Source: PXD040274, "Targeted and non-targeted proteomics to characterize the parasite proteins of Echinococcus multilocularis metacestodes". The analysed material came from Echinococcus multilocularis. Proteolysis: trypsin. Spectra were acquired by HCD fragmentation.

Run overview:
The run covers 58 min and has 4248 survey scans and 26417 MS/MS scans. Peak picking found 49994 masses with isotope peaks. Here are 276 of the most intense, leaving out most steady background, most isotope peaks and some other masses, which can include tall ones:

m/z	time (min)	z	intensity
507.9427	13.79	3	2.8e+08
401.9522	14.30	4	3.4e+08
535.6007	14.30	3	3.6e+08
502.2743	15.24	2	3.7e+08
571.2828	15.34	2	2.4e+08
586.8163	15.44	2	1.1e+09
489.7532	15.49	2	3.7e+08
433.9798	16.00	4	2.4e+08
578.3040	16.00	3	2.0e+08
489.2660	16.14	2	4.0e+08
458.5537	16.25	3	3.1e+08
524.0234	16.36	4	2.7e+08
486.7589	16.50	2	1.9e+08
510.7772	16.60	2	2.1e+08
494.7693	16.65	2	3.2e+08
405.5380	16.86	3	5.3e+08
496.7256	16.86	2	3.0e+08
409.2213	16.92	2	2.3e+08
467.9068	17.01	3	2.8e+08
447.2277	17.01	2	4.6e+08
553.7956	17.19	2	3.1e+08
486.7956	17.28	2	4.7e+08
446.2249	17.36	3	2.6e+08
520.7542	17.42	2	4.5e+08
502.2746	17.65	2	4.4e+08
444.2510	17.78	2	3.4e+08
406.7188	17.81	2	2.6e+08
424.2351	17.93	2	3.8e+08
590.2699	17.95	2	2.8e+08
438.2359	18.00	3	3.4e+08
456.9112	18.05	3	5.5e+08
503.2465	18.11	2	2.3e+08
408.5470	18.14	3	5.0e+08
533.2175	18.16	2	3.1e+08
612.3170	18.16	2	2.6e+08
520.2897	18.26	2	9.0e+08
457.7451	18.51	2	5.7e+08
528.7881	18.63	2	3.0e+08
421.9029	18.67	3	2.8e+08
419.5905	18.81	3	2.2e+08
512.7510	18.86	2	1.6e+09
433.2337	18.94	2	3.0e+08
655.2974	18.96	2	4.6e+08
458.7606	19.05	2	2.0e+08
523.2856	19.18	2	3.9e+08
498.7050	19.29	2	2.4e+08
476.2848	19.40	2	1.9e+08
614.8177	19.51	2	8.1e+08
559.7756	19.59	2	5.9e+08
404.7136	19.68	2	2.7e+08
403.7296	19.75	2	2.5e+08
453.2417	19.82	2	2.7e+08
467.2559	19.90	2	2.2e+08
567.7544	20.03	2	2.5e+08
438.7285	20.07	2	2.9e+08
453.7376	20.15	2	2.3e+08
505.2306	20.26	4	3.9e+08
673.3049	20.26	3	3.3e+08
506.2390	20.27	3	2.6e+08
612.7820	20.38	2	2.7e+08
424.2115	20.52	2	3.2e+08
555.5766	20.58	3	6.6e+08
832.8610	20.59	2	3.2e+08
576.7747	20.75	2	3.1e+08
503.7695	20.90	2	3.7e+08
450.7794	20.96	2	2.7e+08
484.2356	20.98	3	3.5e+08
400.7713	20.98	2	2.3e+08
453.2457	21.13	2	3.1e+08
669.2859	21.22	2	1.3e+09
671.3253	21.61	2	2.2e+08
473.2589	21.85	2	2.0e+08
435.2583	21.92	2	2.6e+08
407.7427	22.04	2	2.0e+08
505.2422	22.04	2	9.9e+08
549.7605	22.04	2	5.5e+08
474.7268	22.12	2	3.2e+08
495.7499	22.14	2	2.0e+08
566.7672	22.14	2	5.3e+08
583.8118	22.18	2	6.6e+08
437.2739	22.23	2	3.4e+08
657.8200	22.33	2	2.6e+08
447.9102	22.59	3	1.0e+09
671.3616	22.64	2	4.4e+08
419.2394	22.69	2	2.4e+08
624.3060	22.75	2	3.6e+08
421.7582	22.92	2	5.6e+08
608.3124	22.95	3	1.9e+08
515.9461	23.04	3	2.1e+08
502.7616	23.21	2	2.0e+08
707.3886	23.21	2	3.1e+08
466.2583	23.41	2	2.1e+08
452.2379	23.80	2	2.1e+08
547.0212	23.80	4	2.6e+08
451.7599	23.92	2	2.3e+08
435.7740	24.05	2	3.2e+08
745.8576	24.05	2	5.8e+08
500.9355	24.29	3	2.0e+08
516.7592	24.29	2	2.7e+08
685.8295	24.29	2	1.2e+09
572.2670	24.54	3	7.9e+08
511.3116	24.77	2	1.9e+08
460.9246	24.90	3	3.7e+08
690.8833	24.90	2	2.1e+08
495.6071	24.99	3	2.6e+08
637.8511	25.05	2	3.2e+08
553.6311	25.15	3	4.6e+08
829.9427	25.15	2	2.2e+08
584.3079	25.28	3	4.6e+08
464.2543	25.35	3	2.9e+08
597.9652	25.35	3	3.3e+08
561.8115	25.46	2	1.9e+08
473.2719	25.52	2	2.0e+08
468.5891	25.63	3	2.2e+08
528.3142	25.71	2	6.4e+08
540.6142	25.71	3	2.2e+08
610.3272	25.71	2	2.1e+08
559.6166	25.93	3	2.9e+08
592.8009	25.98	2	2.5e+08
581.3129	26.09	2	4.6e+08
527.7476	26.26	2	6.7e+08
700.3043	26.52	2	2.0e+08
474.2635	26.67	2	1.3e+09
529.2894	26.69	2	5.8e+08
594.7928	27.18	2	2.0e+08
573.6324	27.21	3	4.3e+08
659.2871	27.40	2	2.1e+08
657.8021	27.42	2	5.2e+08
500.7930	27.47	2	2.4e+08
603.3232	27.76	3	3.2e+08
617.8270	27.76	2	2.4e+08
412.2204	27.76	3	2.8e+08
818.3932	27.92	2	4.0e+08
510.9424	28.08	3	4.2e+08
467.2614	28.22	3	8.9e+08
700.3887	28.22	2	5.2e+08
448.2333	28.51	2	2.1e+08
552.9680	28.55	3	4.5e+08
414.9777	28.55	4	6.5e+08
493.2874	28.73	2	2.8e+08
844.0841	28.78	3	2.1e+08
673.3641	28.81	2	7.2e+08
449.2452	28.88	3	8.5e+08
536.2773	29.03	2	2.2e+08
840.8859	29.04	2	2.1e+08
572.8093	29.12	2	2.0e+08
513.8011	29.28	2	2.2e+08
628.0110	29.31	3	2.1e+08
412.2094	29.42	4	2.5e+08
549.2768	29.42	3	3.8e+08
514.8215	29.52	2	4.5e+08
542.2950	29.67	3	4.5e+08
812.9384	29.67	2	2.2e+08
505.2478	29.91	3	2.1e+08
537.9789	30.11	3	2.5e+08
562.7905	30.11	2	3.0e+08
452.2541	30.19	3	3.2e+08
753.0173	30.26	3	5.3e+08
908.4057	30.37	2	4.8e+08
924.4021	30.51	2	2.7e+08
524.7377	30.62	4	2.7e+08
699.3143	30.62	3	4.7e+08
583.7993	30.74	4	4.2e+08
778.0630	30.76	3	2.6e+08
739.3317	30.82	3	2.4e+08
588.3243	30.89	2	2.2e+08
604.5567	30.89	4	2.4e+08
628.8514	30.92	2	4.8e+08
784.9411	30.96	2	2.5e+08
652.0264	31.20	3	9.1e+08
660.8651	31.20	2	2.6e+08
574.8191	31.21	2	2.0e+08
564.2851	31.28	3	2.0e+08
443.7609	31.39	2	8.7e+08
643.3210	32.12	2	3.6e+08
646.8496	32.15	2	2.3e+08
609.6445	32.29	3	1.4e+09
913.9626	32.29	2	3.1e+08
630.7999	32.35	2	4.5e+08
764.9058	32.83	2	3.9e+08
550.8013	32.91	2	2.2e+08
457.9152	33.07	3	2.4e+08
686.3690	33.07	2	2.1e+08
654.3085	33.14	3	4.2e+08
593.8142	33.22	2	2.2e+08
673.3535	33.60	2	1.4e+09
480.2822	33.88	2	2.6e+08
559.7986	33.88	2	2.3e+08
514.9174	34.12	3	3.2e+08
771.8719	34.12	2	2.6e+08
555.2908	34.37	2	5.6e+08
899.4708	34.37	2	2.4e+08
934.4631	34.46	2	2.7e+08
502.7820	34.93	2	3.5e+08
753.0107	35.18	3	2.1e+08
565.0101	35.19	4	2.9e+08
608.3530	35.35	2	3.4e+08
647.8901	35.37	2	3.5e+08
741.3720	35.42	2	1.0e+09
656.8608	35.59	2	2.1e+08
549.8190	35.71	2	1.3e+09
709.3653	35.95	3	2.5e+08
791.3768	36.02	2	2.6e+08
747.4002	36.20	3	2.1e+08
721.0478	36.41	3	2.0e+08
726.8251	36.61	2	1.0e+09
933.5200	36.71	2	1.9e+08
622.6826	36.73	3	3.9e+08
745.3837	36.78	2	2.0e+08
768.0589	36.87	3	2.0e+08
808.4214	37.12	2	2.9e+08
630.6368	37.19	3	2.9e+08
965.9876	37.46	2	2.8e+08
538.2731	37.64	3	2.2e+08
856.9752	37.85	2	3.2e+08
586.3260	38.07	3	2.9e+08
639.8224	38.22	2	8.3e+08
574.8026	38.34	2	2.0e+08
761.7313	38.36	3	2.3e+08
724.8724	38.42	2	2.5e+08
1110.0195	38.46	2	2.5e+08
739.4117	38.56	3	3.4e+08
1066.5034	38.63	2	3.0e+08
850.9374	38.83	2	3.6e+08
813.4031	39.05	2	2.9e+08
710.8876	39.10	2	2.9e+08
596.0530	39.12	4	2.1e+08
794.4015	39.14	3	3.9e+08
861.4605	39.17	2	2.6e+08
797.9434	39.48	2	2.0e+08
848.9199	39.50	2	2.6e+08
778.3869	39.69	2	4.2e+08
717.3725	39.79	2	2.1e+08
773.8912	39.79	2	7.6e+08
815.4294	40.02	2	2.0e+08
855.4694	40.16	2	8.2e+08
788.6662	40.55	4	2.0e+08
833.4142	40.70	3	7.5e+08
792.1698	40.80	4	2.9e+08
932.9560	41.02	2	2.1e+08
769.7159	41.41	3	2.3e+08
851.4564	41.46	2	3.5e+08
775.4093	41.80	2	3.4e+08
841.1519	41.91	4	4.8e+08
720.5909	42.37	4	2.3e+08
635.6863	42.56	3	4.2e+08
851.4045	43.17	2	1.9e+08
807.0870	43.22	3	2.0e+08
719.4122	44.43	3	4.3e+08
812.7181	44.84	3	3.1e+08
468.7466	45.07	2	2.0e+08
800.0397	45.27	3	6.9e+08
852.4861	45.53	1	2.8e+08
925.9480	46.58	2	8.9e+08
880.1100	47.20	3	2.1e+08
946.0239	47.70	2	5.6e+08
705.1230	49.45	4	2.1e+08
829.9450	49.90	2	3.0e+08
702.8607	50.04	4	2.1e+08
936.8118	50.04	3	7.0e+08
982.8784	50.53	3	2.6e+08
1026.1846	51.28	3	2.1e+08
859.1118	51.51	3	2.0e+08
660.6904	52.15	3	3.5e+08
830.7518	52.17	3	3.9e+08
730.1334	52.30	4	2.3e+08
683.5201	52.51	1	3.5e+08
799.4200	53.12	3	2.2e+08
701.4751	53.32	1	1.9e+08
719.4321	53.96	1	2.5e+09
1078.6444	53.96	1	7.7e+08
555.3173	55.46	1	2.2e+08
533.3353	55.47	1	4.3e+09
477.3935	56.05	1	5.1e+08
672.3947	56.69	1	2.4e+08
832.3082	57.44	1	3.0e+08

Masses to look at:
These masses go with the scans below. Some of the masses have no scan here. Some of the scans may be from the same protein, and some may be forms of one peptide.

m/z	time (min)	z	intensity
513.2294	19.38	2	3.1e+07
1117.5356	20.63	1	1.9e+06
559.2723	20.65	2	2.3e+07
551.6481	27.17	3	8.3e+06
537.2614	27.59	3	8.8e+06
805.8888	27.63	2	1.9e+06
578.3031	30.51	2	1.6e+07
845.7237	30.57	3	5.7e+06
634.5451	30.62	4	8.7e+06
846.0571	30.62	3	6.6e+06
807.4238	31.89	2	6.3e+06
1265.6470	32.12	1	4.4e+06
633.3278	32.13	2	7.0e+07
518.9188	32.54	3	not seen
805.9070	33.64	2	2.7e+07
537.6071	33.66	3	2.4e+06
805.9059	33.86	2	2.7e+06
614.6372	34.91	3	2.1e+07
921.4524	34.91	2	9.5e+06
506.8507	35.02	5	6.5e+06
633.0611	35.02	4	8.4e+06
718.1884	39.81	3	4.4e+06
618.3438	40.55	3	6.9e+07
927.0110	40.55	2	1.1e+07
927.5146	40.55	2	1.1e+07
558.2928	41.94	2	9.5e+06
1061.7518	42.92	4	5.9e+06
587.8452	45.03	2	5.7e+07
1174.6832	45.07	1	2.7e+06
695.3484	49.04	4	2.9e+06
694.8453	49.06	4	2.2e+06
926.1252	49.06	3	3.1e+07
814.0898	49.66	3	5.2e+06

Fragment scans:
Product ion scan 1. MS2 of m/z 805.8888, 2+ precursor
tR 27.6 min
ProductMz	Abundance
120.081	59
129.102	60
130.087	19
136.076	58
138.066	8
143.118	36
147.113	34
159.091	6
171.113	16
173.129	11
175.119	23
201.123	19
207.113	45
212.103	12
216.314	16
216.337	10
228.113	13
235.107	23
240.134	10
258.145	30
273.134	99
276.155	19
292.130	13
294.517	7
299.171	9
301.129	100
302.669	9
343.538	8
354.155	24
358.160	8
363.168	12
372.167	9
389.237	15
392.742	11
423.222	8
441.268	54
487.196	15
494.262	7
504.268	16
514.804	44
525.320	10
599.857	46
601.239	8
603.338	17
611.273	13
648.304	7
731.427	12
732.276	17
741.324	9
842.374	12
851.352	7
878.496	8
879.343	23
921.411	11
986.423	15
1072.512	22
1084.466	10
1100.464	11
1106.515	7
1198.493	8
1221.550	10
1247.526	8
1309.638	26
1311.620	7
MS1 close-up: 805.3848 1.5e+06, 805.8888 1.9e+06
Fragment ions: 147.113 [y1] | 276.155 [y2] | 389.237 [y3] | 504.268 [y4] | 603.338 [y5] | 731.427 [y6] | 878.496 [y7] | 1309.638 [y11] | 301.129 [b2] | 372.167 [b3] | 487.196 [b4] | 601.239 [b5] | 732.276 [b6] | 879.343 [b7] | 1106.515 [b9] | 1221.550 [b10] | 611.273 [b10(2+)] | 129.102 [y1-H2O] | 130.087 [y1-NH3] | 258.145 [y2-H2O] | 354.155 [b3-H2O] | 273.134 [a2] | 851.352 [a7] | 207.113 [YA-CO internal] | 235.107 [YA internal] | 358.160 [DIE internal] | 120.081 [imm F] | 136.076 [imm Y]
Rank 1: HYADNMFKVDIEK isolated at M+1 [0.99]

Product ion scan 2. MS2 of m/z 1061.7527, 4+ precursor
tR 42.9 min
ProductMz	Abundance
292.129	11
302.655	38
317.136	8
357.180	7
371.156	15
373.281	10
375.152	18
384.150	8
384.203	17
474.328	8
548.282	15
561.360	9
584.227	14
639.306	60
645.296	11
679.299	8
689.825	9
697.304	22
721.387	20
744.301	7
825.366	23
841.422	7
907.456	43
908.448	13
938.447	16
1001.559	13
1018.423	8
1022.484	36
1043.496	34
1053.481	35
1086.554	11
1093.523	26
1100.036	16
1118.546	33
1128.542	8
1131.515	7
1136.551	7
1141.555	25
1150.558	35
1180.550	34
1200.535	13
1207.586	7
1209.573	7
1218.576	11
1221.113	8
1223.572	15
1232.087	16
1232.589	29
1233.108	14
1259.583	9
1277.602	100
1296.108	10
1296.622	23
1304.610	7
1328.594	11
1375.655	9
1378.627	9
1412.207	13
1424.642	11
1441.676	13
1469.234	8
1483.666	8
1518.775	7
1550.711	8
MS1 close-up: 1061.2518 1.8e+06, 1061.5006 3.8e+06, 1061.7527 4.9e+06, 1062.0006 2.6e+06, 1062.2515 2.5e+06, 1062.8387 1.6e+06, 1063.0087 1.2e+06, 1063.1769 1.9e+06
Fragment ions: 373.281 [y3] | 474.328 [y4] | 561.360 [y5] | 721.387 [y6] | 907.456 [y8] | 1022.484 [y9] | 1093.523 [y10] | 1180.550 [y11] | 1277.602 [y12] | 639.306 [y12(2+)] | 1378.627 [y13] | 689.825 [y13(2+)] | 1550.711 [y15] | 584.227 [b5] | 697.304 [b6] | 825.366 [b7] | 938.447 [b8] | 1053.481 [b9] | 1200.535 [b10] | 1328.594 [b11] | 1441.676 [b12] | 1043.496 [b17(2+)] | 1100.036 [b18(2+)] | 1150.558 [b19(2+)] | 1232.087 [b20(2+)] | 1296.108 [b21(2+)] | 1131.515 [b30(3+)] | 1259.583 [y12-H2O] | 679.299 [b6-H2O] | 1424.642 [b12-NH3] | 1141.555 [b19-H2O(2+)] | 1223.572 [b20-NH3(2+)] | 292.129 [YQ internal] | 371.156 [GDTP internal] | 375.152 [TGDT internal] | 645.296 [PERFD internal] | 1232.589 [b20(2+) M+1]
Rank 1: HQC[+57.0215]GTIQLDFQLPERFDLTYQTGDTPSADGEC[+57.0215]STILK isolated at M+2 [0.95]

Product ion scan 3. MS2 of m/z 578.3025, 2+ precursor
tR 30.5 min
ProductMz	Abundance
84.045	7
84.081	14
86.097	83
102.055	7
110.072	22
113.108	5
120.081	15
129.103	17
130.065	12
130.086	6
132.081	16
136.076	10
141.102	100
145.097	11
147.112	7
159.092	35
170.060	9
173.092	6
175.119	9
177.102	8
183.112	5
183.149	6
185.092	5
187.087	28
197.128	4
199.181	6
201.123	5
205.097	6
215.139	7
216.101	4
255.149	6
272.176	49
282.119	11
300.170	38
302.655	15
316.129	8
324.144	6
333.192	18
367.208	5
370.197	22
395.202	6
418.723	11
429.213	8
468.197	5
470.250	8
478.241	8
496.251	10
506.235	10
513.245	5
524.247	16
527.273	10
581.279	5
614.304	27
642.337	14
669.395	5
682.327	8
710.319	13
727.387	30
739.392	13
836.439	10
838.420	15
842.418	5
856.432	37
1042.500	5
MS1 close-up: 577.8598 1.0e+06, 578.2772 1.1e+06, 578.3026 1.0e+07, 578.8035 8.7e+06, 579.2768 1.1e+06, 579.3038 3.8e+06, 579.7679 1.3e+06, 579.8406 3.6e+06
Fragment ions: 147.112 [y1] | 333.192 [y2] | 470.250 [y3] | 527.273 [y4] | 614.304 [y5] | 727.387 [y6] | 856.432 [y7] | 1042.500 [y8] | 300.170 [b2] | 429.213 [b3] | 129.103 [y1-H2O] | 130.086 [y1-NH3] | 838.420 [y7-H2O] | 513.245 [y8-NH3(2+)] | 272.176 [a2] | 183.112 [IS-H2O internal] | 201.123 [IS internal] | 282.119 [SGH internal] | 316.129 [WE internal] | 324.144 [HW internal] | 395.202 [ISGH internal] | 468.197 [SGHW internal] | 84.045 [imm E-H2O] | 84.081 [imm K-NH3] | 86.097 [imm L/I] | 102.055 [imm E] | 110.072 [imm H] | 159.092 [imm W]
Rank 1: LWEISGHWK [0.99]

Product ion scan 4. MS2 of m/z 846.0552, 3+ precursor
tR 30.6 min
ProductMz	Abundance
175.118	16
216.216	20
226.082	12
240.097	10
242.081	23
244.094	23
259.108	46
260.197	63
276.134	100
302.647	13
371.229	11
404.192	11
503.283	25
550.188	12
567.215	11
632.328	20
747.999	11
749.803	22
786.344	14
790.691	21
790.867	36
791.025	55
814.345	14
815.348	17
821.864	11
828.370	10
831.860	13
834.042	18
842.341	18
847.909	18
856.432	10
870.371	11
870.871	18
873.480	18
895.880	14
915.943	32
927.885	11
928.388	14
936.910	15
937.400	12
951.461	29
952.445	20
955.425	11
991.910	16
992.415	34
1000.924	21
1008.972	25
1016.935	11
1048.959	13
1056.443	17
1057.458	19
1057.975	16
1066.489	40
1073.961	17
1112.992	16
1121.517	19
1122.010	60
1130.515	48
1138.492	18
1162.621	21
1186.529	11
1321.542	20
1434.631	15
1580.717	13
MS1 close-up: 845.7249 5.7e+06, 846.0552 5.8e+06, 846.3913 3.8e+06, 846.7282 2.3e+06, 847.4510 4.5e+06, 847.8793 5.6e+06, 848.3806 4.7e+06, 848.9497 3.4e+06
Fragment ions: 260.197 [y2] | 503.283 [y4] | 632.328 [y5] | 1580.717 [y12] | 790.867 [y12(2+)] | 915.943 [y14(2+)] | 951.461 [y15(2+)] | 1008.972 [y16(2+)] | 1066.489 [y17(2+)] | 1130.515 [y18(2+)] | 276.134 [b2] | 404.192 [b3] | 842.341 [b7] | 955.425 [b8] | 831.860 [b13(2+)] | 895.880 [b14(2+)] | 1016.935 [b16(2+)] | 1073.961 [b17(2+)] | 1138.492 [b18(2+)] | 371.229 [y3-H2O] | 856.432 [y7-NH3] | 1057.975 [y17-NH3(2+)] | 1121.517 [y18-H2O(2+)] | 1122.010 [y18-NH3(2+)] | 259.108 [b2-NH3] | 814.345 [a7] | 244.094 [QD internal] | 815.348 [a7 M+1]
Rank 1: FQQDDAHIFC[+57.0215]REDQIENEIK isolated at M+1 [0.99]

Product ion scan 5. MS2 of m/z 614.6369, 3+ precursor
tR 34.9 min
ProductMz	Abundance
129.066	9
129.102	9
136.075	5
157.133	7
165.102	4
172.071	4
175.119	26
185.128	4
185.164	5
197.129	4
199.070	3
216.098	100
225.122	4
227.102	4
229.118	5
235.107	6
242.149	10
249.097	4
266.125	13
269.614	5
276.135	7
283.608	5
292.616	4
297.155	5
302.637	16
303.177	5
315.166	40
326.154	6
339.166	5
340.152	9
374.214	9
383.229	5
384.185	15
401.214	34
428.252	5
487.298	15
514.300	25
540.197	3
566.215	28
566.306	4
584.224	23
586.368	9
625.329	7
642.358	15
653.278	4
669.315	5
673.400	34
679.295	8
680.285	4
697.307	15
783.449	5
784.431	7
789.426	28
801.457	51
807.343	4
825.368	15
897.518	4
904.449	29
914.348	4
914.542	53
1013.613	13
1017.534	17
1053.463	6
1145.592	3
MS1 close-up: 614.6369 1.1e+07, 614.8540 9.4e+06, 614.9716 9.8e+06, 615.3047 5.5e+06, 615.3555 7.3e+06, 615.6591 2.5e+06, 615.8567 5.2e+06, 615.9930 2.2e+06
Fragment ions: 175.119 [y1] | 401.214 [y3] | 514.300 [y4] | 642.358 [y5] | 789.426 [y6] | 904.449 [y7] | 1017.534 [y8] | 1145.592 [y9] | 266.125 [b2] | 584.224 [b5] | 292.616 [b5(2+)] | 697.307 [b6] | 825.368 [b7] | 384.185 [y3-NH3] | 625.329 [y5-NH3] | 249.097 [b2-NH3] | 566.215 [b5-H2O] | 283.608 [b5-H2O(2+)] | 679.295 [b6-H2O] | 680.285 [b6-NH3] | 340.152 [b6-H2O(2+)] | 669.315 [a6] | 227.102 [PE internal] | 229.118 [LD internal] | 242.149 [IQ internal] | 276.135 [FQ internal]
Rank 1: HQC[+57.0215]GTIQLDFQLPER [0.99]

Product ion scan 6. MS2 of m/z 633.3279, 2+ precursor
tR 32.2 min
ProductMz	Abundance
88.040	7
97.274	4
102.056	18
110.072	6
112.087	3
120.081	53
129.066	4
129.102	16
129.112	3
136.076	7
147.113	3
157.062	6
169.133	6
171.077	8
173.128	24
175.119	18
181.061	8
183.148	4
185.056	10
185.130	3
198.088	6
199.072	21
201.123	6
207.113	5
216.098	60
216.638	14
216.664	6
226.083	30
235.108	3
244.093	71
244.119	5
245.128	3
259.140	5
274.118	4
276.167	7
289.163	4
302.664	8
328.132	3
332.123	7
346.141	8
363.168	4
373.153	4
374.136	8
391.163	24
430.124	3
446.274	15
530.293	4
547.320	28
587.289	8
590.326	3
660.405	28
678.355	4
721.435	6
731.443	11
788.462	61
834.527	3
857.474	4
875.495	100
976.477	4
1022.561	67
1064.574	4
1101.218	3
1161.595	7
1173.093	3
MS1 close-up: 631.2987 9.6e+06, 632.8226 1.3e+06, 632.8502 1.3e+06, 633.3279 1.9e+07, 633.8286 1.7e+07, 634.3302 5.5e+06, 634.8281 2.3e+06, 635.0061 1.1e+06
Fragment ions: 175.119 [y1] | 276.167 [y2] | 446.274 [y4] | 547.320 [y5] | 660.405 [y6] | 731.443 [y7] | 788.462 [y8] | 875.495 [y9] | 1022.561 [y10] | 244.093 [b2] | 391.163 [b3] | 259.140 [y2-NH3] | 530.293 [y5-NH3] | 226.083 [b2-H2O] | 373.153 [b3-H2O] | 374.136 [b3-NH3] | 216.098 [a2] | 363.168 [a3] | 129.066 [GA internal] | 185.130 [AL internal] | 207.113 [FS-CO internal] | 235.108 [FS internal] | 102.056 [imm E] | 112.087 [imm R-NH3] | 120.081 [imm F] | 129.112 [imm R]
Rank 1: NEFSGALTGLTR [0.99]

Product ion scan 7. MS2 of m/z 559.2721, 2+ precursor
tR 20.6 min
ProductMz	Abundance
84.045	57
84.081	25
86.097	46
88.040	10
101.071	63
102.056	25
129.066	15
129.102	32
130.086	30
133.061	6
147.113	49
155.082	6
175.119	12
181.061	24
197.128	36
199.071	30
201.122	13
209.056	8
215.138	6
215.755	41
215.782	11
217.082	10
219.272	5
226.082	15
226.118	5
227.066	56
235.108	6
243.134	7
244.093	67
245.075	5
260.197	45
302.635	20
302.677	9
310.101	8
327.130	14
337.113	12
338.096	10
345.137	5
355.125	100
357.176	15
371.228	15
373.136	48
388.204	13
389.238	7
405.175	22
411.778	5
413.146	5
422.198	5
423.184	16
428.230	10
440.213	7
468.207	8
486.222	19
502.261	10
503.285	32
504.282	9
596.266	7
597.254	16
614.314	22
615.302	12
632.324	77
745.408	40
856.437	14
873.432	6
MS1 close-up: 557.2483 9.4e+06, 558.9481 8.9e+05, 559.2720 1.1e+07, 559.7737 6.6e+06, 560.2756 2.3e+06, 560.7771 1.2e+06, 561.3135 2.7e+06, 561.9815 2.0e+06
Fragment ions: 147.113 [y1] | 260.197 [y2] | 389.238 [y3] | 503.285 [y4] | 632.324 [y5] | 745.408 [y6] | 245.075 [b2] | 373.136 [b3] | 486.222 [b4] | 129.102 [y1-H2O] | 130.086 [y1-NH3] | 371.228 [y3-H2O] | 614.314 [y5-H2O] | 615.302 [y5-NH3] | 856.437 [y7-NH3] | 428.230 [y7-H2O(2+)] | 227.066 [b2-H2O] | 355.125 [b3-H2O] | 468.207 [b4-H2O] | 597.254 [b5-H2O] | 102.056 [a1] | 217.082 [a2] | 345.137 [a3] | 215.138 [IE-CO internal] | 243.134 [IE internal] | 244.093 [DQ internal] | 357.176 [DQI internal] | 84.045 [imm E-H2O] | 84.081 [imm K-NH3] | 86.097 [imm L/I] | 88.040 [imm D] | 101.071 [imm Q]
Rank 1: EDQIENEIK [0.99]

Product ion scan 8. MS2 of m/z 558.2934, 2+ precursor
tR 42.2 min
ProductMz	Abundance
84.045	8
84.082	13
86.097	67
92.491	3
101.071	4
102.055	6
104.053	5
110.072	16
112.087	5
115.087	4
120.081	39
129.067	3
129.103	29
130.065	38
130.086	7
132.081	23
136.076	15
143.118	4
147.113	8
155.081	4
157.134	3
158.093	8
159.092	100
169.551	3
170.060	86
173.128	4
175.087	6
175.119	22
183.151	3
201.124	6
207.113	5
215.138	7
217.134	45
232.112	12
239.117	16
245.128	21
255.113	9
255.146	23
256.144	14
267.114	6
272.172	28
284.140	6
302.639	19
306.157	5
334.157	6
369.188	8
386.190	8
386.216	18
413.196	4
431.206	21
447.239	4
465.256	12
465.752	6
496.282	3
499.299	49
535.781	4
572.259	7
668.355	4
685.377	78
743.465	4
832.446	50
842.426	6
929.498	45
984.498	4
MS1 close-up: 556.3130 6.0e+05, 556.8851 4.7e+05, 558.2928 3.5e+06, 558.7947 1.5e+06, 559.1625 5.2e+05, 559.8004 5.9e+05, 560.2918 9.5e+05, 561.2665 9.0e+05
Fragment ions: 175.119 [y1] | 272.172 [y2] | 386.216 [y3] | 499.299 [y4] | 685.377 [y5] | 832.446 [y6] | 929.498 [y7] | 465.256 [y7(2+)] | 284.140 [b2] | 431.206 [b3] | 158.093 [y1-NH3] | 255.146 [y2-NH3] | 369.188 [y3-NH3] | 668.355 [y5-NH3] | 413.196 [b3-H2O] | 256.144 [a2] | 217.134 [PF-CO internal] | 245.128 [PF internal] | 306.157 [FW-CO internal] | 334.157 [FW internal] | 447.239 [FWL internal] | 86.097 [imm L/I] | 112.087 [imm R-NH3] | 120.081 [imm F] | 159.092 [imm W]
Rank 1: WPFWLNPR [0.99]

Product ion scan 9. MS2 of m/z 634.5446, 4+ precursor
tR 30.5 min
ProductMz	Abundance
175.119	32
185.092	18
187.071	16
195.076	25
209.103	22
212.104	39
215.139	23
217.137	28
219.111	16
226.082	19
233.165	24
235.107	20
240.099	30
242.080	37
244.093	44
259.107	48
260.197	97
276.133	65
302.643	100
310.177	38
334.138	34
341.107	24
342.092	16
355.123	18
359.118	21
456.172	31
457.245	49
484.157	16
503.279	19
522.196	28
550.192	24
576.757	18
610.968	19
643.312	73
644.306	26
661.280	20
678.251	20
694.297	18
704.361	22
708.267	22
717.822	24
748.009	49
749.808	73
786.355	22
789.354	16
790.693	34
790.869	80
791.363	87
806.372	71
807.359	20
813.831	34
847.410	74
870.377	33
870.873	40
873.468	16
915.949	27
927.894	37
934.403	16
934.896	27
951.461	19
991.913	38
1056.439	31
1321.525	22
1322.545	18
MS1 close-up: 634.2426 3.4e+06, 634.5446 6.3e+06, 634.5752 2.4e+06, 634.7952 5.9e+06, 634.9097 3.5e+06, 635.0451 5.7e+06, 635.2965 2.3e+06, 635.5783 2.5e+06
Fragment ions: 260.197 [y2] | 503.279 [y4] | 873.468 [y7] | 790.869 [y12(2+)] | 847.410 [y13(2+)] | 915.949 [y14(2+)] | 610.968 [y14(3+)] | 951.461 [y15(2+)] | 276.133 [b2] | 259.107 [b2-NH3] | 359.118 [QDD internal]
Rank 1: FQQDDAHIFC[+57.0215]REDQIENEIK [0.90]

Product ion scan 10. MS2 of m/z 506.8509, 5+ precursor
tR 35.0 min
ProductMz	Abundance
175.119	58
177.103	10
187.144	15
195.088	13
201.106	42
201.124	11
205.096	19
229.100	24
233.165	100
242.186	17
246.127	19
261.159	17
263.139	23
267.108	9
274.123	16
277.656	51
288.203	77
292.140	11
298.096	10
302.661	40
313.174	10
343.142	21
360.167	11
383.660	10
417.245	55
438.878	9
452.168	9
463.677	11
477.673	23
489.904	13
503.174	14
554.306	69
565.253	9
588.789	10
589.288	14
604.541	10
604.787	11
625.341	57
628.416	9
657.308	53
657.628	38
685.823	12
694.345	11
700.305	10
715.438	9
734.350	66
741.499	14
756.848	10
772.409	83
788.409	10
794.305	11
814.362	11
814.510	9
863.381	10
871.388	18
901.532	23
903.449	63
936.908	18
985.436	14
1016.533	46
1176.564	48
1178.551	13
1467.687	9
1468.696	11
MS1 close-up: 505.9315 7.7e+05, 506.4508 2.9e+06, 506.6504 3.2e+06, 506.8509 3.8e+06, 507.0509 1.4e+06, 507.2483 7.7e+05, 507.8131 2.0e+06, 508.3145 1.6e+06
Fragment ions: 175.119 [y1] | 288.203 [y2] | 417.245 [y3] | 554.306 [y4] | 277.656 [y4(2+)] | 625.341 [y5] | 313.174 [y5(2+)] | 772.409 [y6] | 903.449 [y7] | 1016.533 [y8] | 1176.564 [y9] | 588.789 [y9(2+)] | 685.823 [y11(2+)] | 1467.687 [y12] | 734.350 [y12(2+)] | 489.904 [y12(3+)] | 814.362 [y13(2+)] | 871.388 [y14(2+)] | 936.908 [y15(2+)] | 985.436 [y16(2+)] | 261.159 [b2] | 756.848 [b13(2+)] | 233.165 [a2] | 177.103 [FG-CO internal] | 195.088 [GH internal] | 201.106 [PM-CO internal] | 205.096 [FG internal] | 229.100 [PM internal] | 242.186 [LK internal] | 246.127 [C[+57.0215]L-CO internal] | 267.108 [HE internal] | 274.123 [C[+57.0215]L internal] | 292.140 [PGH internal] | 298.096 [HC[+57.0215] internal] | 343.142 [PMN internal] | 452.168 [C[+57.0215]PGH internal] | 503.174 [PMNC[+57.0215] internal] | 565.253 [PGHC[+57.0215]L internal] | 589.288 [y9(2+) M+1] | 1468.696 [y12 M+1]
Rank 1: IFGLKPMNC[+57.0215]PGHC[+57.0215]LMFAHELR isolated at M+2 [0.99]

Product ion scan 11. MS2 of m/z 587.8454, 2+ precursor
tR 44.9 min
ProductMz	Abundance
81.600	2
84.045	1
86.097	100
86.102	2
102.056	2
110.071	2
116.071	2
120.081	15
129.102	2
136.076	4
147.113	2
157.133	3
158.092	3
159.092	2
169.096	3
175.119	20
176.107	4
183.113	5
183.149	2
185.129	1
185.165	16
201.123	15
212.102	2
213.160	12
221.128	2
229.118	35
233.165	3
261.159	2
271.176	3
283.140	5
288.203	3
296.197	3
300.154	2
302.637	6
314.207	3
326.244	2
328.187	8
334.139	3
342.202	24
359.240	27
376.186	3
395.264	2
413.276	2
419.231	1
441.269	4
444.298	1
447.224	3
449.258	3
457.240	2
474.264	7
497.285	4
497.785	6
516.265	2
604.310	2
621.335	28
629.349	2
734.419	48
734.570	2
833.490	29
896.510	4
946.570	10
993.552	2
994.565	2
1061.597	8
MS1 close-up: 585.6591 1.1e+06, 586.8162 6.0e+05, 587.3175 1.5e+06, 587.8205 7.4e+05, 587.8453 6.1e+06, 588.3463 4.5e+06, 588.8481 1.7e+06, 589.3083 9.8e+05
Fragment ions: 175.119 [y1] | 288.203 [y2] | 359.240 [y3] | 474.264 [y4] | 621.335 [y5] | 734.419 [y6] | 833.490 [y7] | 946.570 [y8] | 1061.597 [y9] | 229.118 [b2] | 342.202 [b3] | 441.269 [b4] | 158.092 [y1-NH3] | 271.176 [y2-NH3] | 457.240 [y4-NH3] | 604.310 [y5-NH3] | 201.123 [a2] | 314.207 [a3] | 413.276 [a4] | 157.133 [AL-CO internal] | 185.129 [AL internal] | 185.165 [IV-CO internal] | 213.160 [IV internal] | 233.165 [LF-CO internal] | 261.159 [LF internal] | 300.154 [DAL internal] | 326.244 [IVL internal] | 328.187 [DIV internal] | 334.139 [FDA internal] | 376.186 [LFD internal] | 447.224 [LFDA internal] | 86.097 [imm L/I] | 120.081 [imm F]
Rank 1: IDIVLFDALR [0.99]

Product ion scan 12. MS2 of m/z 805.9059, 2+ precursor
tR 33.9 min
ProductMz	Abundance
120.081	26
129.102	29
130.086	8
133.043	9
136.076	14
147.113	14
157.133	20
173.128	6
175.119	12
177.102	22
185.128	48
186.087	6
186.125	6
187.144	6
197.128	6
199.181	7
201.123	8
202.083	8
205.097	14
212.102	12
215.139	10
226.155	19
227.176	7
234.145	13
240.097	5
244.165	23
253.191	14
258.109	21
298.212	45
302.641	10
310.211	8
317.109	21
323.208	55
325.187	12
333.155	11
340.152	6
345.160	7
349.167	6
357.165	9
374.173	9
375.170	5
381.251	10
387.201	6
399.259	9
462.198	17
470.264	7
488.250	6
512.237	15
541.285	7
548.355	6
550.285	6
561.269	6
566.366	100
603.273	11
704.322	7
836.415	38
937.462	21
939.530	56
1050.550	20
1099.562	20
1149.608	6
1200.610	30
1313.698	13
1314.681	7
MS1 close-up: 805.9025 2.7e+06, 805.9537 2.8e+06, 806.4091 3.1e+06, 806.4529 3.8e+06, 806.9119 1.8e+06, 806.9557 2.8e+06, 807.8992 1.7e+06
Fragment ions: 147.113 [y1] | 234.145 [y2] | 349.167 [y3] | 512.237 [y4] | 836.415 [y7] | 937.462 [y8] | 1050.550 [y9] | 1149.608 [y10] | 205.097 [b2] | 333.155 [b3] | 462.198 [b4] | 561.269 [b5] | 1099.562 [b10] | 129.102 [y1-H2O] | 130.086 [y1-NH3] | 177.102 [a2] | 325.187 [PNI internal] | 470.264 [QEVI internal] | 488.250 [PNIY internal] | 603.273 [PNIYD internal] | 120.081 [imm F] | 136.076 [imm Y]
Rank 1: GFQEVITPNIYDSK [0.99]

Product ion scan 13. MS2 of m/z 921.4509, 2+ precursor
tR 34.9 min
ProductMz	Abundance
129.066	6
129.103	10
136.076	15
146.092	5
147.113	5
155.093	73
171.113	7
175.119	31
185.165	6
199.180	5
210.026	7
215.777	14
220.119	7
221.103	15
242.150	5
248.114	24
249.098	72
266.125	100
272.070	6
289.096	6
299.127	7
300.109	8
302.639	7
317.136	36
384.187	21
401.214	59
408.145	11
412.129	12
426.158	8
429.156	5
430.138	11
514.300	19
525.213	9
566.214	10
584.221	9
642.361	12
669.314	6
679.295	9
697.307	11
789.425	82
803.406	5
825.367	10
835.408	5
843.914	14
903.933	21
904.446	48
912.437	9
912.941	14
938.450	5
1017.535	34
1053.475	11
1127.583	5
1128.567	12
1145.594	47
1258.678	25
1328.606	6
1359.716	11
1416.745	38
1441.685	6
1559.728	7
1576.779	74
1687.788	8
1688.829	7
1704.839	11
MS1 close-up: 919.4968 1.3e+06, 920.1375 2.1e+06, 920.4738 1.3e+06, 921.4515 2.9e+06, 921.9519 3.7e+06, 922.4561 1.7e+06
Same neutral mass as scan 5, in a different charge state and at about the same time. Recurring here: scan 5's y1, y3, y4, y5, y6, y7, y8 and y9.
Fragment ions: 175.119 [y1] | 401.214 [y3] | 514.300 [y4] | 642.361 [y5] | 789.425 [y6] | 904.446 [y7] | 1017.535 [y8] | 1145.594 [y9] | 1258.678 [y10] | 1359.716 [y11] | 1416.745 [y12] | 1576.779 [y13] | 1704.839 [y14] | 266.125 [b2] | 426.158 [b3] | 584.221 [b5] | 697.307 [b6] | 825.367 [b7] | 938.450 [b8] | 1053.475 [b9] | 1328.606 [b11] | 1441.685 [b12] | 384.187 [y3-NH3] | 1127.583 [y9-H2O] | 1128.567 [y9-NH3] | 843.914 [y14-H2O(2+)] | 248.114 [b2-H2O] | 249.098 [b2-NH3] | 408.145 [b3-H2O] | 566.214 [b5-H2O] | 679.295 [b6-H2O] | 669.314 [a6] | 912.437 [precursor-H2O(2+)] | 912.941 [precursor-NH3(2+)] | 242.150 [IQ internal] | 289.096 [QC[+57.0215] internal]
Rank 1: HQC[+57.0215]GTIQLDFQLPER [0.99]

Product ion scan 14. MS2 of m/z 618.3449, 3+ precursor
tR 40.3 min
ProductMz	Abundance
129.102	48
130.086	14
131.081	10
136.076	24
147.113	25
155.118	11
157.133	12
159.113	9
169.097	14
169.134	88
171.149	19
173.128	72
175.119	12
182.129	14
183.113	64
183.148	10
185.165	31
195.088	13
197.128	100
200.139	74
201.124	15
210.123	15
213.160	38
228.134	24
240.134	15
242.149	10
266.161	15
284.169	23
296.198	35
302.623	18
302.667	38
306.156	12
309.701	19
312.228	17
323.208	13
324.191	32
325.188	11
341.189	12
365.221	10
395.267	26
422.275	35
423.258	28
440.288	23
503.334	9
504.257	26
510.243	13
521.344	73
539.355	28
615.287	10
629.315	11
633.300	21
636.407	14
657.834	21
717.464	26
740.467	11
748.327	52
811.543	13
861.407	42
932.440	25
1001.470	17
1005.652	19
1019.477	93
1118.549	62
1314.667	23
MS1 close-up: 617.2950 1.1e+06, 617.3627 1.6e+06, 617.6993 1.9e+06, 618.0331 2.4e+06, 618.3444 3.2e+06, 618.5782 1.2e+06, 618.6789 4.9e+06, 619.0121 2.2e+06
Fragment ions: 147.113 [y1] | 284.169 [y2] | 341.189 [y3] | 504.257 [y4] | 633.300 [y5] | 748.327 [y6] | 861.407 [y7] | 932.440 [y8] | 1019.477 [y9] | 510.243 [y9(2+)] | 1118.549 [y10] | 1314.667 [y12] | 657.834 [y12(2+)] | 228.134 [b2] | 440.288 [b4] | 539.355 [b5] | 636.407 [b6] | 129.102 [y1-H2O] | 130.086 [y1-NH3] | 266.161 [y2-H2O] | 615.287 [y5-H2O] | 1001.470 [y9-H2O] | 210.123 [b2-H2O] | 323.208 [b3-H2O] | 324.191 [b3-NH3] | 422.275 [b4-H2O] | 423.258 [b4-NH3] | 521.344 [b5-H2O] | 717.464 [b7-H2O] | 200.139 [a2] | 169.134 [VP-CO internal] | 185.165 [VL-CO internal] | 195.088 [GH internal] | 197.128 [VP internal] | 213.160 [VL internal] | 296.198 [VVP internal] | 312.228 [VLV internal] | 395.267 [VVPV internal] | 136.076 [imm Y]
Rank 1: QVLVVPVVSALDEYGHK [0.99]

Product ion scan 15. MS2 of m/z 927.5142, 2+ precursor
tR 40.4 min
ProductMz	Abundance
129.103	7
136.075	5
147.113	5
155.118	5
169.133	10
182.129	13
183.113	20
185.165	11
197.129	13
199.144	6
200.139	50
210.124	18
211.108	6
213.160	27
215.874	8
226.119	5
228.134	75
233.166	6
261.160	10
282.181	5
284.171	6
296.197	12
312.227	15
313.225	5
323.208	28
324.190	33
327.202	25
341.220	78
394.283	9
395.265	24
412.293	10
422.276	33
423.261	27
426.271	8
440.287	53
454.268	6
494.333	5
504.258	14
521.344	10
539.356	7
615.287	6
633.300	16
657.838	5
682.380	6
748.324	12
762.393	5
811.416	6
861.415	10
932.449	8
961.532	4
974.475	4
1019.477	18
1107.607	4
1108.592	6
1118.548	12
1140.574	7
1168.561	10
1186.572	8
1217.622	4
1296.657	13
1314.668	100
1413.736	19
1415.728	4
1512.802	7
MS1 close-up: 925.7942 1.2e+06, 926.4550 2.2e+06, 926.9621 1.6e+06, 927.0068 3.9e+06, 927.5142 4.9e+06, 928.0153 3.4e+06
Fragment ions: 147.113 [y1] | 284.171 [y2] | 504.258 [y4] | 633.300 [y5] | 748.324 [y6] | 861.415 [y7] | 932.449 [y8] | 1019.477 [y9] | 1118.548 [y10] | 1217.622 [y11] | 1314.668 [y12] | 657.838 [y12(2+)] | 1413.736 [y13] | 228.134 [b2] | 341.220 [b3] | 440.287 [b4] | 539.356 [b5] | 129.103 [y1-H2O] | 615.287 [y5-H2O] | 1296.657 [y12-H2O] | 210.124 [b2-H2O] | 211.108 [b2-NH3] | 323.208 [b3-H2O] | 324.190 [b3-NH3] | 422.276 [b4-H2O] | 423.261 [b4-NH3] | 521.344 [b5-H2O] | 200.139 [a2] | 313.225 [a3] | 412.293 [a4] | 169.133 [VP-CO internal] | 185.165 [VL-CO internal] | 197.129 [VP internal] | 199.144 [VV internal] | 213.160 [VL internal] | 296.197 [VVP internal] | 312.227 [VLV internal] | 395.265 [VVPV internal] | 454.268 [PVVSA internal] | 136.075 [imm Y]
Rank 1: QVLVVPVVSALDEYGHK isolated at M+1 [0.99]

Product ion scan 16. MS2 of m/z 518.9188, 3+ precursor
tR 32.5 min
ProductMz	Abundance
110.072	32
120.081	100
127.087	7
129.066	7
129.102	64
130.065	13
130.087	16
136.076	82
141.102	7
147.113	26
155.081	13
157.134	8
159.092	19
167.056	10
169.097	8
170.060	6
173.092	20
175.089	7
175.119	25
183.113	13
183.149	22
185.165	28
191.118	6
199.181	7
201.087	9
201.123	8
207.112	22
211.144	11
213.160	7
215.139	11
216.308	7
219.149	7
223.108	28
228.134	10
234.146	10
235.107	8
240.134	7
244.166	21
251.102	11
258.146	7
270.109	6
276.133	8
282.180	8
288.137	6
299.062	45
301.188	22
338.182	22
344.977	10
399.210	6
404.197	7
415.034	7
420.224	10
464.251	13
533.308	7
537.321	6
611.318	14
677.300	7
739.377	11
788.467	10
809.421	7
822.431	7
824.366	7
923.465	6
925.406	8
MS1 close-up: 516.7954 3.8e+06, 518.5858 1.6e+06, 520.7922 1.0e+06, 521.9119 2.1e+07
Fragment ions: 147.113 [y1] | 244.166 [y2] | 301.188 [y3] | 464.251 [y4] | 611.318 [y5] | 739.377 [y7] | 288.137 [b2] | 129.102 [y1-H2O] | 130.087 [y1-NH3] | 276.133 [GAF internal] | 120.081 [imm F] | 136.076 [imm Y] | 159.092 [imm W]
Rank 1: WTLNQGDGAFYGPK isolated at M+1 [0.99]

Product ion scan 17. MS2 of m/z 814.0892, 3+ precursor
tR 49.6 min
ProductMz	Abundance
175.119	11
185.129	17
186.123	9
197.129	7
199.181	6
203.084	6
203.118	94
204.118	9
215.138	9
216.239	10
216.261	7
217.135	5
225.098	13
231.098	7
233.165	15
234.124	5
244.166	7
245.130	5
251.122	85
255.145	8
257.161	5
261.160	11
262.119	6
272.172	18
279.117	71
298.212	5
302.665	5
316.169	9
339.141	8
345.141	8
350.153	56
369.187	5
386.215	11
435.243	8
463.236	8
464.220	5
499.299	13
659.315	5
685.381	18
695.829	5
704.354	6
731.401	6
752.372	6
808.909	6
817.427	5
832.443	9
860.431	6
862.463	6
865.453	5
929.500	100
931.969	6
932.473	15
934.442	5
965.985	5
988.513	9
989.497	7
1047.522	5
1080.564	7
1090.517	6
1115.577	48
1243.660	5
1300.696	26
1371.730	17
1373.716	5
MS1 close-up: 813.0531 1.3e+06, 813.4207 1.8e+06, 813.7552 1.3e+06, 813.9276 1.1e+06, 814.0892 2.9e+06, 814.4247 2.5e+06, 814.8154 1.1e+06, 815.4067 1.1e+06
Fragment ions: 175.119 [y1] | 272.172 [y2] | 386.215 [y3] | 499.299 [y4] | 685.381 [y5] | 832.443 [y6] | 929.500 [y7] | 1115.577 [y8] | 1300.696 [y10] | 1371.730 [y11] | 931.969 [y15(2+)] | 988.513 [y16(2+)] | 1080.564 [y18(2+)] | 279.117 [b2] | 350.153 [b3] | 463.236 [b4] | 255.145 [y2-NH3] | 369.187 [y3-NH3] | 251.122 [a2] | 435.243 [a4] | 185.129 [AI internal] | 186.123 [GK internal] | 197.129 [LT-H2O internal] | 203.084 [MA internal] | 215.138 [LT internal] | 217.135 [PF-CO internal] | 231.098 [TE internal] | 234.124 [NF-CO internal] | 245.130 [PF internal] | 257.161 [AGK internal] | 262.119 [NF internal] | 298.212 [AIL internal] | 316.169 [MAI internal] | 345.141 [TEN internal] | 932.473 [y15(2+) M+1]
Rank 1: FMAILTENFAGKWPFWLNPR isolated at M+2 [0.99]

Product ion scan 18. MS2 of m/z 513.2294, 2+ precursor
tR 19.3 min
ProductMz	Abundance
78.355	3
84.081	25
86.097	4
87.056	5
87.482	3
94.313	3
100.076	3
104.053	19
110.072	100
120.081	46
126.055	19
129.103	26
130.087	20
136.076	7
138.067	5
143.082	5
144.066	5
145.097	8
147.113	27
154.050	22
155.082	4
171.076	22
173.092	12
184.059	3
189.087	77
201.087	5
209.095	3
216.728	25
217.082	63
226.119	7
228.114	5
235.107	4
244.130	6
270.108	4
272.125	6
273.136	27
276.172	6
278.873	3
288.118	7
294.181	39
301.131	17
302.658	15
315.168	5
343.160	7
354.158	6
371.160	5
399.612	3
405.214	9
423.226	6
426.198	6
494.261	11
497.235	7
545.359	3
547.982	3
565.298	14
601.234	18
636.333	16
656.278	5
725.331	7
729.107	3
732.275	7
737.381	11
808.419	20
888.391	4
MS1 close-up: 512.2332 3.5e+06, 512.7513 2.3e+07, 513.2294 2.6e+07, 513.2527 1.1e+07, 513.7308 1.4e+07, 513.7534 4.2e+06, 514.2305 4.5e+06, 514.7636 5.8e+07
Fragment ions: 147.113 [y1] | 294.181 [y2] | 725.331 [y6] | 888.391 [y7] | 301.131 [b2] | 601.234 [b5] | 732.275 [b6] | 129.103 [y1-H2O] | 130.087 [y1-NH3] | 276.172 [y2-H2O] | 354.158 [b3-H2O] | 273.136 [a2] | 84.081 [imm K-NH3] | 87.056 [imm N] | 104.053 [imm M] | 110.072 [imm H] | 120.081 [imm F] | 136.076 [imm Y]
Rank 1: HYADNMFK [0.99]
Further peaks fit a co-eluting peptide: SEATAAAEFK (2+, m/z 512.75): 217.082 [b2] | 288.118 [b3] | 423.226 [y3] | 494.261 [y4] | 565.298 [y5] | 636.333 [y6] | 737.381 [y7] | 808.419 [y8]

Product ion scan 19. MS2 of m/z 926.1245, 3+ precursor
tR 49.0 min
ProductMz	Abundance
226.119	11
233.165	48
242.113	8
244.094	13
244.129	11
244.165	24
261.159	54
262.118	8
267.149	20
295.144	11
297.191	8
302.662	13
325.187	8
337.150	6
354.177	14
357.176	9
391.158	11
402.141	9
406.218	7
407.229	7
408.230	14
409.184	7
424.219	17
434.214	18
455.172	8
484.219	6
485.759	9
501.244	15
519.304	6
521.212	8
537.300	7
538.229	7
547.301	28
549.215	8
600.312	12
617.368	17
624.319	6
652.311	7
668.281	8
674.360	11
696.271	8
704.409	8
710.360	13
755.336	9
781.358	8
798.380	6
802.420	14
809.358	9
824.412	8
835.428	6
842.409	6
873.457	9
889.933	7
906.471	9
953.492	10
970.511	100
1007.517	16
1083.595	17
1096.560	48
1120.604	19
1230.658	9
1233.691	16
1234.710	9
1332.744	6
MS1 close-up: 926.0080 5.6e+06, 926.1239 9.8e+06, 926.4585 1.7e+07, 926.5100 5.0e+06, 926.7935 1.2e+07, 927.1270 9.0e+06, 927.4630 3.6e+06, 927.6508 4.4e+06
Fragment ions: 424.219 [y3] | 537.300 [y4] | 674.360 [y5] | 802.420 [y7] | 873.457 [y8] | 970.511 [y9] | 485.759 [y9(2+)] | 1083.595 [y10] | 1230.658 [y11] | 889.933 [y16(2+)] | 261.159 [b2] | 408.230 [b3] | 798.380 [b6] | 244.129 [y2-NH3] | 953.492 [y9-NH3] | 652.311 [b5-NH3] | 781.358 [b6-NH3] | 233.165 [a2] | 226.119 [PAG internal] | 242.113 [SPG internal] | 244.094 [NE internal] | 262.118 [FN internal] | 267.149 [FF-CO internal] | 295.144 [FF internal] | 357.176 [NEL internal] | 391.158 [FNE internal] | 402.141 [PGSC[+57.0215] internal] | 409.184 [FFN internal] | 434.214 [PAGAH internal] | 455.172 [C[+57.0215]FF internal] | 538.229 [FFNE internal] | 547.301 [PAGAHI internal] | 549.215 [PGSC[+57.0215]F internal]
Rank 1: LFFFNELSPGSC[+57.0215]FFLPAGAHIYNK [0.99]

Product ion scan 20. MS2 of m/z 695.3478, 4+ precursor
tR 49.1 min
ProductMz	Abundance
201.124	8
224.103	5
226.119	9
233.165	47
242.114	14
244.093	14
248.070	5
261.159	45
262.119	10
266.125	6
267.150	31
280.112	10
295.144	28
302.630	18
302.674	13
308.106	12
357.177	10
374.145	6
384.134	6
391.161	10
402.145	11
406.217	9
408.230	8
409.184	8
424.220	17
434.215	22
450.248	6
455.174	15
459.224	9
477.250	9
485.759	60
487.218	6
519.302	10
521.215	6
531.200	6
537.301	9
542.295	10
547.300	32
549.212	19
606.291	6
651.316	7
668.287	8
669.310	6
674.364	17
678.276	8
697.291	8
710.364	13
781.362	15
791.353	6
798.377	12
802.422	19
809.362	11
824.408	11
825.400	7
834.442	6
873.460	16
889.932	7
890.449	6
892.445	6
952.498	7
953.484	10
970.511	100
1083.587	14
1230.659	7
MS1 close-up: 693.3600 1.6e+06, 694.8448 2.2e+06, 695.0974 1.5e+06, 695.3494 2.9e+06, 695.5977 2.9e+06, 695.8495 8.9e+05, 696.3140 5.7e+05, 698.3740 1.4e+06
Fragment ions: 424.220 [y3] | 537.301 [y4] | 674.364 [y5] | 802.422 [y7] | 873.460 [y8] | 970.511 [y9] | 485.759 [y9(2+)] | 1083.587 [y10] | 542.295 [y10(2+)] | 1230.659 [y11] | 889.932 [y16(2+)] | 261.159 [b2] | 408.230 [b3] | 798.377 [b6] | 953.484 [y9-NH3] | 477.250 [y9-NH3(2+)] | 651.316 [b5-H2O] | 781.362 [b6-NH3] | 233.165 [a2] | 201.124 [LS internal] | 224.103 [SPG-H2O internal] | 226.119 [PAG internal] | 242.114 [SPG internal] | 244.093 [NE internal] | 248.070 [SC[+57.0215] internal] | 262.119 [FN internal] | 266.125 [GAH internal] | 267.150 [FF-CO internal] | 280.112 [C[+57.0215]F-CO internal] | 295.144 [FF internal] | 308.106 [C[+57.0215]F internal] | 357.177 [NEL internal] | 391.161 [FNE internal] | 402.145 [PGSC[+57.0215] internal] | 409.184 [FFN internal] | 434.215 [PAGAH internal] | 455.174 [C[+57.0215]FF internal] | 547.300 [PAGAHI internal] | 549.212 [PGSC[+57.0215]F internal]
Rank 1: LFFFNELSPGSC[+57.0215]FFLPAGAHIYNK isolated at M+2 [0.99]

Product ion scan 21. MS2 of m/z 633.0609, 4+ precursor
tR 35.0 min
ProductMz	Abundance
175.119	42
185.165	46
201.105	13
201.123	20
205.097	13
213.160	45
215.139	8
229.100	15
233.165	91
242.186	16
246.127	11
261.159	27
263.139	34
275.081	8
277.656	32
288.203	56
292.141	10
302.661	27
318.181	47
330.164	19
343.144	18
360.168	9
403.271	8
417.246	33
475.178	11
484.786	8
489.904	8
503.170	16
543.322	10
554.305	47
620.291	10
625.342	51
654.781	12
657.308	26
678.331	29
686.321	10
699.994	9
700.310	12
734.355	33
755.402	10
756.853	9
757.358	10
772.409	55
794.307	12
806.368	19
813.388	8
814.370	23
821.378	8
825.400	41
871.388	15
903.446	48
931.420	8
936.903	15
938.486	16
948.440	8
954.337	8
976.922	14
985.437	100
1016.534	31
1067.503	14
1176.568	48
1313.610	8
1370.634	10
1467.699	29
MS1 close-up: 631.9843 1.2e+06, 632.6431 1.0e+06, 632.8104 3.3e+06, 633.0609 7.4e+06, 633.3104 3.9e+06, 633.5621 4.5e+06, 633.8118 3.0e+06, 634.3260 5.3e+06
Fragment ions: 175.119 [y1] | 288.203 [y2] | 417.246 [y3] | 554.305 [y4] | 277.656 [y4(2+)] | 625.342 [y5] | 772.409 [y6] | 903.446 [y7] | 1016.534 [y8] | 1176.568 [y9] | 1313.610 [y10] | 657.308 [y10(2+)] | 1370.634 [y11] | 1467.699 [y12] | 734.355 [y12(2+)] | 489.904 [y12(3+)] | 814.370 [y13(2+)] | 871.388 [y14(2+)] | 936.903 [y15(2+)] | 985.437 [y16(2+)] | 699.994 [y17(3+)] | 261.159 [b2] | 318.181 [b3] | 756.853 [b13(2+)] | 813.388 [b14(2+)] | 976.922 [y16-NH3(2+)] | 233.165 [a2] | 201.105 [PM-CO internal] | 205.097 [FG internal] | 229.100 [PM internal] | 242.186 [LK internal] | 275.081 [NC[+57.0215] internal] | 292.141 [PGH internal] | 343.144 [PMN internal] | 503.170 [PMNC[+57.0215] internal] | 757.358 [b13(2+) M+1]
Rank 1: IFGLKPMNC[+57.0215]PGHC[+57.0215]LMFAHELR isolated at M+1 [0.99]

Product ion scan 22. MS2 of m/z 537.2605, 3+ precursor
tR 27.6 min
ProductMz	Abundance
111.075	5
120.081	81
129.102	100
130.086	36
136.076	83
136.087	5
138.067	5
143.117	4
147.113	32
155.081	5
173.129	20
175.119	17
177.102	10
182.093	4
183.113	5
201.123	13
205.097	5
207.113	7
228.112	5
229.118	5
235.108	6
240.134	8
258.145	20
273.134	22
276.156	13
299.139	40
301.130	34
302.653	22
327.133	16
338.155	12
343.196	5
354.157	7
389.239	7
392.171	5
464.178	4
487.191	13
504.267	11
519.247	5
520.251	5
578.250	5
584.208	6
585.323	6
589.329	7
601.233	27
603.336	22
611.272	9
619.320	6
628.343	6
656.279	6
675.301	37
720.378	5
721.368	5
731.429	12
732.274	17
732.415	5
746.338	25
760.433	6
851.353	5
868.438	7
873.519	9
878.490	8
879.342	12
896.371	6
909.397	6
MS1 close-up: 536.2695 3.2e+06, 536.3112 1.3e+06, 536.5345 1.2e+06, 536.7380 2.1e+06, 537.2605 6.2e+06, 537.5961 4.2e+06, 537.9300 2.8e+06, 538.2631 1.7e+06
Against scan 18, this peptide measures about 584.32 Da heavier. Recurring here: that scan's b2, b5, b6 and y1. Moved by the same mass: scan 18's y2 to 878.490 (y7 here).
Fragment ions: 147.113 [y1] | 276.156 [y2] | 389.239 [y3] | 504.267 [y4] | 603.336 [y5] | 731.429 [y6] | 878.490 [y7] | 301.130 [b2] | 487.191 [b4] | 601.233 [b5] | 732.274 [b6] | 879.342 [b7] | 611.272 [b10(2+)] | 129.102 [y1-H2O] | 130.086 [y1-NH3] | 258.145 [y2-H2O] | 585.323 [y5-H2O] | 354.157 [b3-H2O] | 584.208 [b5-NH3] | 273.134 [a2] | 851.353 [a7] | 201.123 [DI-CO internal] | 207.113 [YA-CO internal] | 229.118 [DI internal] | 235.108 [YA internal] | 343.196 [KVD internal] | 464.178 [YADN internal] | 120.081 [imm F] | 136.076 [imm Y]
Rank 1: HYADNMFKVDIEK [0.99]
Further peaks fit a co-eluting peptide: YYAPWC[+57.0215]GR (2+, m/z 536.74): 175.119 [y1] | 327.133 [b2] | 392.171 [y3] | 578.250 [y4] | 675.301 [y5] | 746.338 [y6] | 909.397 [y7]

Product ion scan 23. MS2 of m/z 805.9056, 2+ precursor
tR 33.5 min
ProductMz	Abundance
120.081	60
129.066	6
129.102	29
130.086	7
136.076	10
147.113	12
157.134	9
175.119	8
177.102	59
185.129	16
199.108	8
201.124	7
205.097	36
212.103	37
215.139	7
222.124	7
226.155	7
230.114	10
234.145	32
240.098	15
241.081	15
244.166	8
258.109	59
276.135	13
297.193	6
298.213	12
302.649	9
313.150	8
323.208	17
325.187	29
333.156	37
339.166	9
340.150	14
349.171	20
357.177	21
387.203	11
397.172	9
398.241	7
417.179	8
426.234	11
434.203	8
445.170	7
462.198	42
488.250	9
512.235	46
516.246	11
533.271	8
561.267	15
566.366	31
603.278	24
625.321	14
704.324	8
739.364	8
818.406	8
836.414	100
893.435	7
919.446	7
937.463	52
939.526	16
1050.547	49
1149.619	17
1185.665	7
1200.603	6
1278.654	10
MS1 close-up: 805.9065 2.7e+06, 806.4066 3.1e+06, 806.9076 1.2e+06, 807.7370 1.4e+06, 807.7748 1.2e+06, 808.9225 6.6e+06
The same precursor as scan 12 and at about the same time. Shared peaks include that scan's y1, y2, y3, y4, y7, y8, y9 and y10.
Fragment ions: 147.113 [y1] | 234.145 [y2] | 349.171 [y3] | 512.235 [y4] | 625.321 [y5] | 739.364 [y6] | 836.414 [y7] | 937.463 [y8] | 1050.547 [y9] | 1149.619 [y10] | 1278.654 [y11] | 205.097 [b2] | 333.156 [b3] | 462.198 [b4] | 561.267 [b5] | 129.102 [y1-H2O] | 130.086 [y1-NH3] | 818.406 [y7-H2O] | 919.446 [y8-H2O] | 445.170 [b4-NH3] | 177.102 [a2] | 434.203 [a4] | 533.271 [a5] | 199.108 [TP internal] | 212.103 [PN internal] | 215.139 [IT internal] | 230.114 [QE-CO internal] | 240.098 [QE-H2O internal] | 258.109 [QE internal] | 276.135 [FQ internal] | 313.150 [TPN internal] | 325.187 [PNI internal] | 339.166 [QEV-H2O internal] | 357.177 [QEV internal] | 426.234 [ITPN internal] | 488.250 [PNIY internal] | 603.278 [PNIYD internal] | 120.081 [imm F] | 136.076 [imm Y]
Rank 1: GFQEVITPNIYDSK [0.99]

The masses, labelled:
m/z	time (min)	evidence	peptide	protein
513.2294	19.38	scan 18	HYADNMFK	threonine--tRNA ligase (A0A068Y0I8)
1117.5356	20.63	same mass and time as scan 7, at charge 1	EDQIENEIK	threonine--tRNA ligase (A0A068Y0I8)
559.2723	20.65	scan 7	EDQIENEIK	threonine--tRNA ligase (A0A068Y0I8)
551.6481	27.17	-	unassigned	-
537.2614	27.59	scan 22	HYADNMFKVDIEK	threonine--tRNA ligase (A0A068Y0I8)
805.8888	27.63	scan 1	HYADNMFKVDIEK isolated at M+1	threonine--tRNA ligase (A0A068Y0I8)
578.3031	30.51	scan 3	LWEISGHWK	threonine--tRNA ligase (A0A068Y0I8)
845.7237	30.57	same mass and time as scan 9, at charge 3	FQQDDAHIFC[+57.0215]REDQIENEIK	threonine--tRNA ligase (A0A068Y0I8)
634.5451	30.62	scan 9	FQQDDAHIFC[+57.0215]REDQIENEIK	threonine--tRNA ligase (A0A068Y0I8)
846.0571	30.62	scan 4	FQQDDAHIFC[+57.0215]REDQIENEIK isolated at M+1	threonine--tRNA ligase (A0A068Y0I8)
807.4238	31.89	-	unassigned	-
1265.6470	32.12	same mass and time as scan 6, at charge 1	NEFSGALTGLTR	threonine--tRNA ligase (A0A068Y0I8)
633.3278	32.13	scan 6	NEFSGALTGLTR	threonine--tRNA ligase (A0A068Y0I8)
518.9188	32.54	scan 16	WTLNQGDGAFYGPK isolated at M+1	threonine--tRNA ligase (A0A068Y0I8)
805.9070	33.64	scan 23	GFQEVITPNIYDSK	threonine--tRNA ligase (A0A068Y0I8)
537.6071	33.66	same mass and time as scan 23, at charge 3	GFQEVITPNIYDSK	threonine--tRNA ligase (A0A068Y0I8)
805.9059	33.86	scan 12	GFQEVITPNIYDSK	threonine--tRNA ligase (A0A068Y0I8)
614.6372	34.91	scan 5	HQC[+57.0215]GTIQLDFQLPER	threonine--tRNA ligase (A0A068Y0I8)
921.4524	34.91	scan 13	HQC[+57.0215]GTIQLDFQLPER	threonine--tRNA ligase (A0A068Y0I8)
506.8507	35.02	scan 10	IFGLKPMNC[+57.0215]PGHC[+57.0215]LMFAHELR isolated at M+2	threonine--tRNA ligase (A0A068Y0I8)
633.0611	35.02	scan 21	IFGLKPMNC[+57.0215]PGHC[+57.0215]LMFAHELR isolated at M+1	threonine--tRNA ligase (A0A068Y0I8)
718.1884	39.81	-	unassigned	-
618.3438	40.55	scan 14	QVLVVPVVSALDEYGHK	threonine--tRNA ligase (A0A068Y0I8)
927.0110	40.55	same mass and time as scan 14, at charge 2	QVLVVPVVSALDEYGHK	threonine--tRNA ligase (A0A068Y0I8)
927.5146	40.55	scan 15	QVLVVPVVSALDEYGHK isolated at M+1	threonine--tRNA ligase (A0A068Y0I8)
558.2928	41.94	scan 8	WPFWLNPR	threonine--tRNA ligase (A0A068Y0I8)
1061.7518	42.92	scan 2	HQC[+57.0215]GTIQLDFQLPERFDLTYQTGDTPSADGEC[+57.0215]STILK isolated at M+2	threonine--tRNA ligase (A0A068Y0I8)
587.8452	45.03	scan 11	IDIVLFDALR	threonine--tRNA ligase (A0A068Y0I8)
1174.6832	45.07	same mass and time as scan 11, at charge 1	IDIVLFDALR	threonine--tRNA ligase (A0A068Y0I8)
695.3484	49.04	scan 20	LFFFNELSPGSC[+57.0215]FFLPAGAHIYNK isolated at M+2	threonine--tRNA ligase (A0A068Y0I8)
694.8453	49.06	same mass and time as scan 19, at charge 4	LFFFNELSPGSC[+57.0215]FFLPAGAHIYNK	threonine--tRNA ligase (A0A068Y0I8)
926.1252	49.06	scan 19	LFFFNELSPGSC[+57.0215]FFLPAGAHIYNK	threonine--tRNA ligase (A0A068Y0I8)
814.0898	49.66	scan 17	FMAILTENFAGKWPFWLNPR isolated at M+2	threonine--tRNA ligase (A0A068Y0I8)

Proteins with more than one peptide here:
- Scans 1, 2, 3, 4, 5, 6, 7, 8, 9, 10, 11, 12, 13, 14, 15, 16, 17, 18, 19, 20, 21, 22 and 23: 16 peptides of threonine--tRNA ligase (EmuJ_000375800, A0A068Y0I8). These scans cover residues 321-344, 357-392, 394-414, 432-443, 447-466, 519-542, 545-581 and 597-633 of its 720 residues.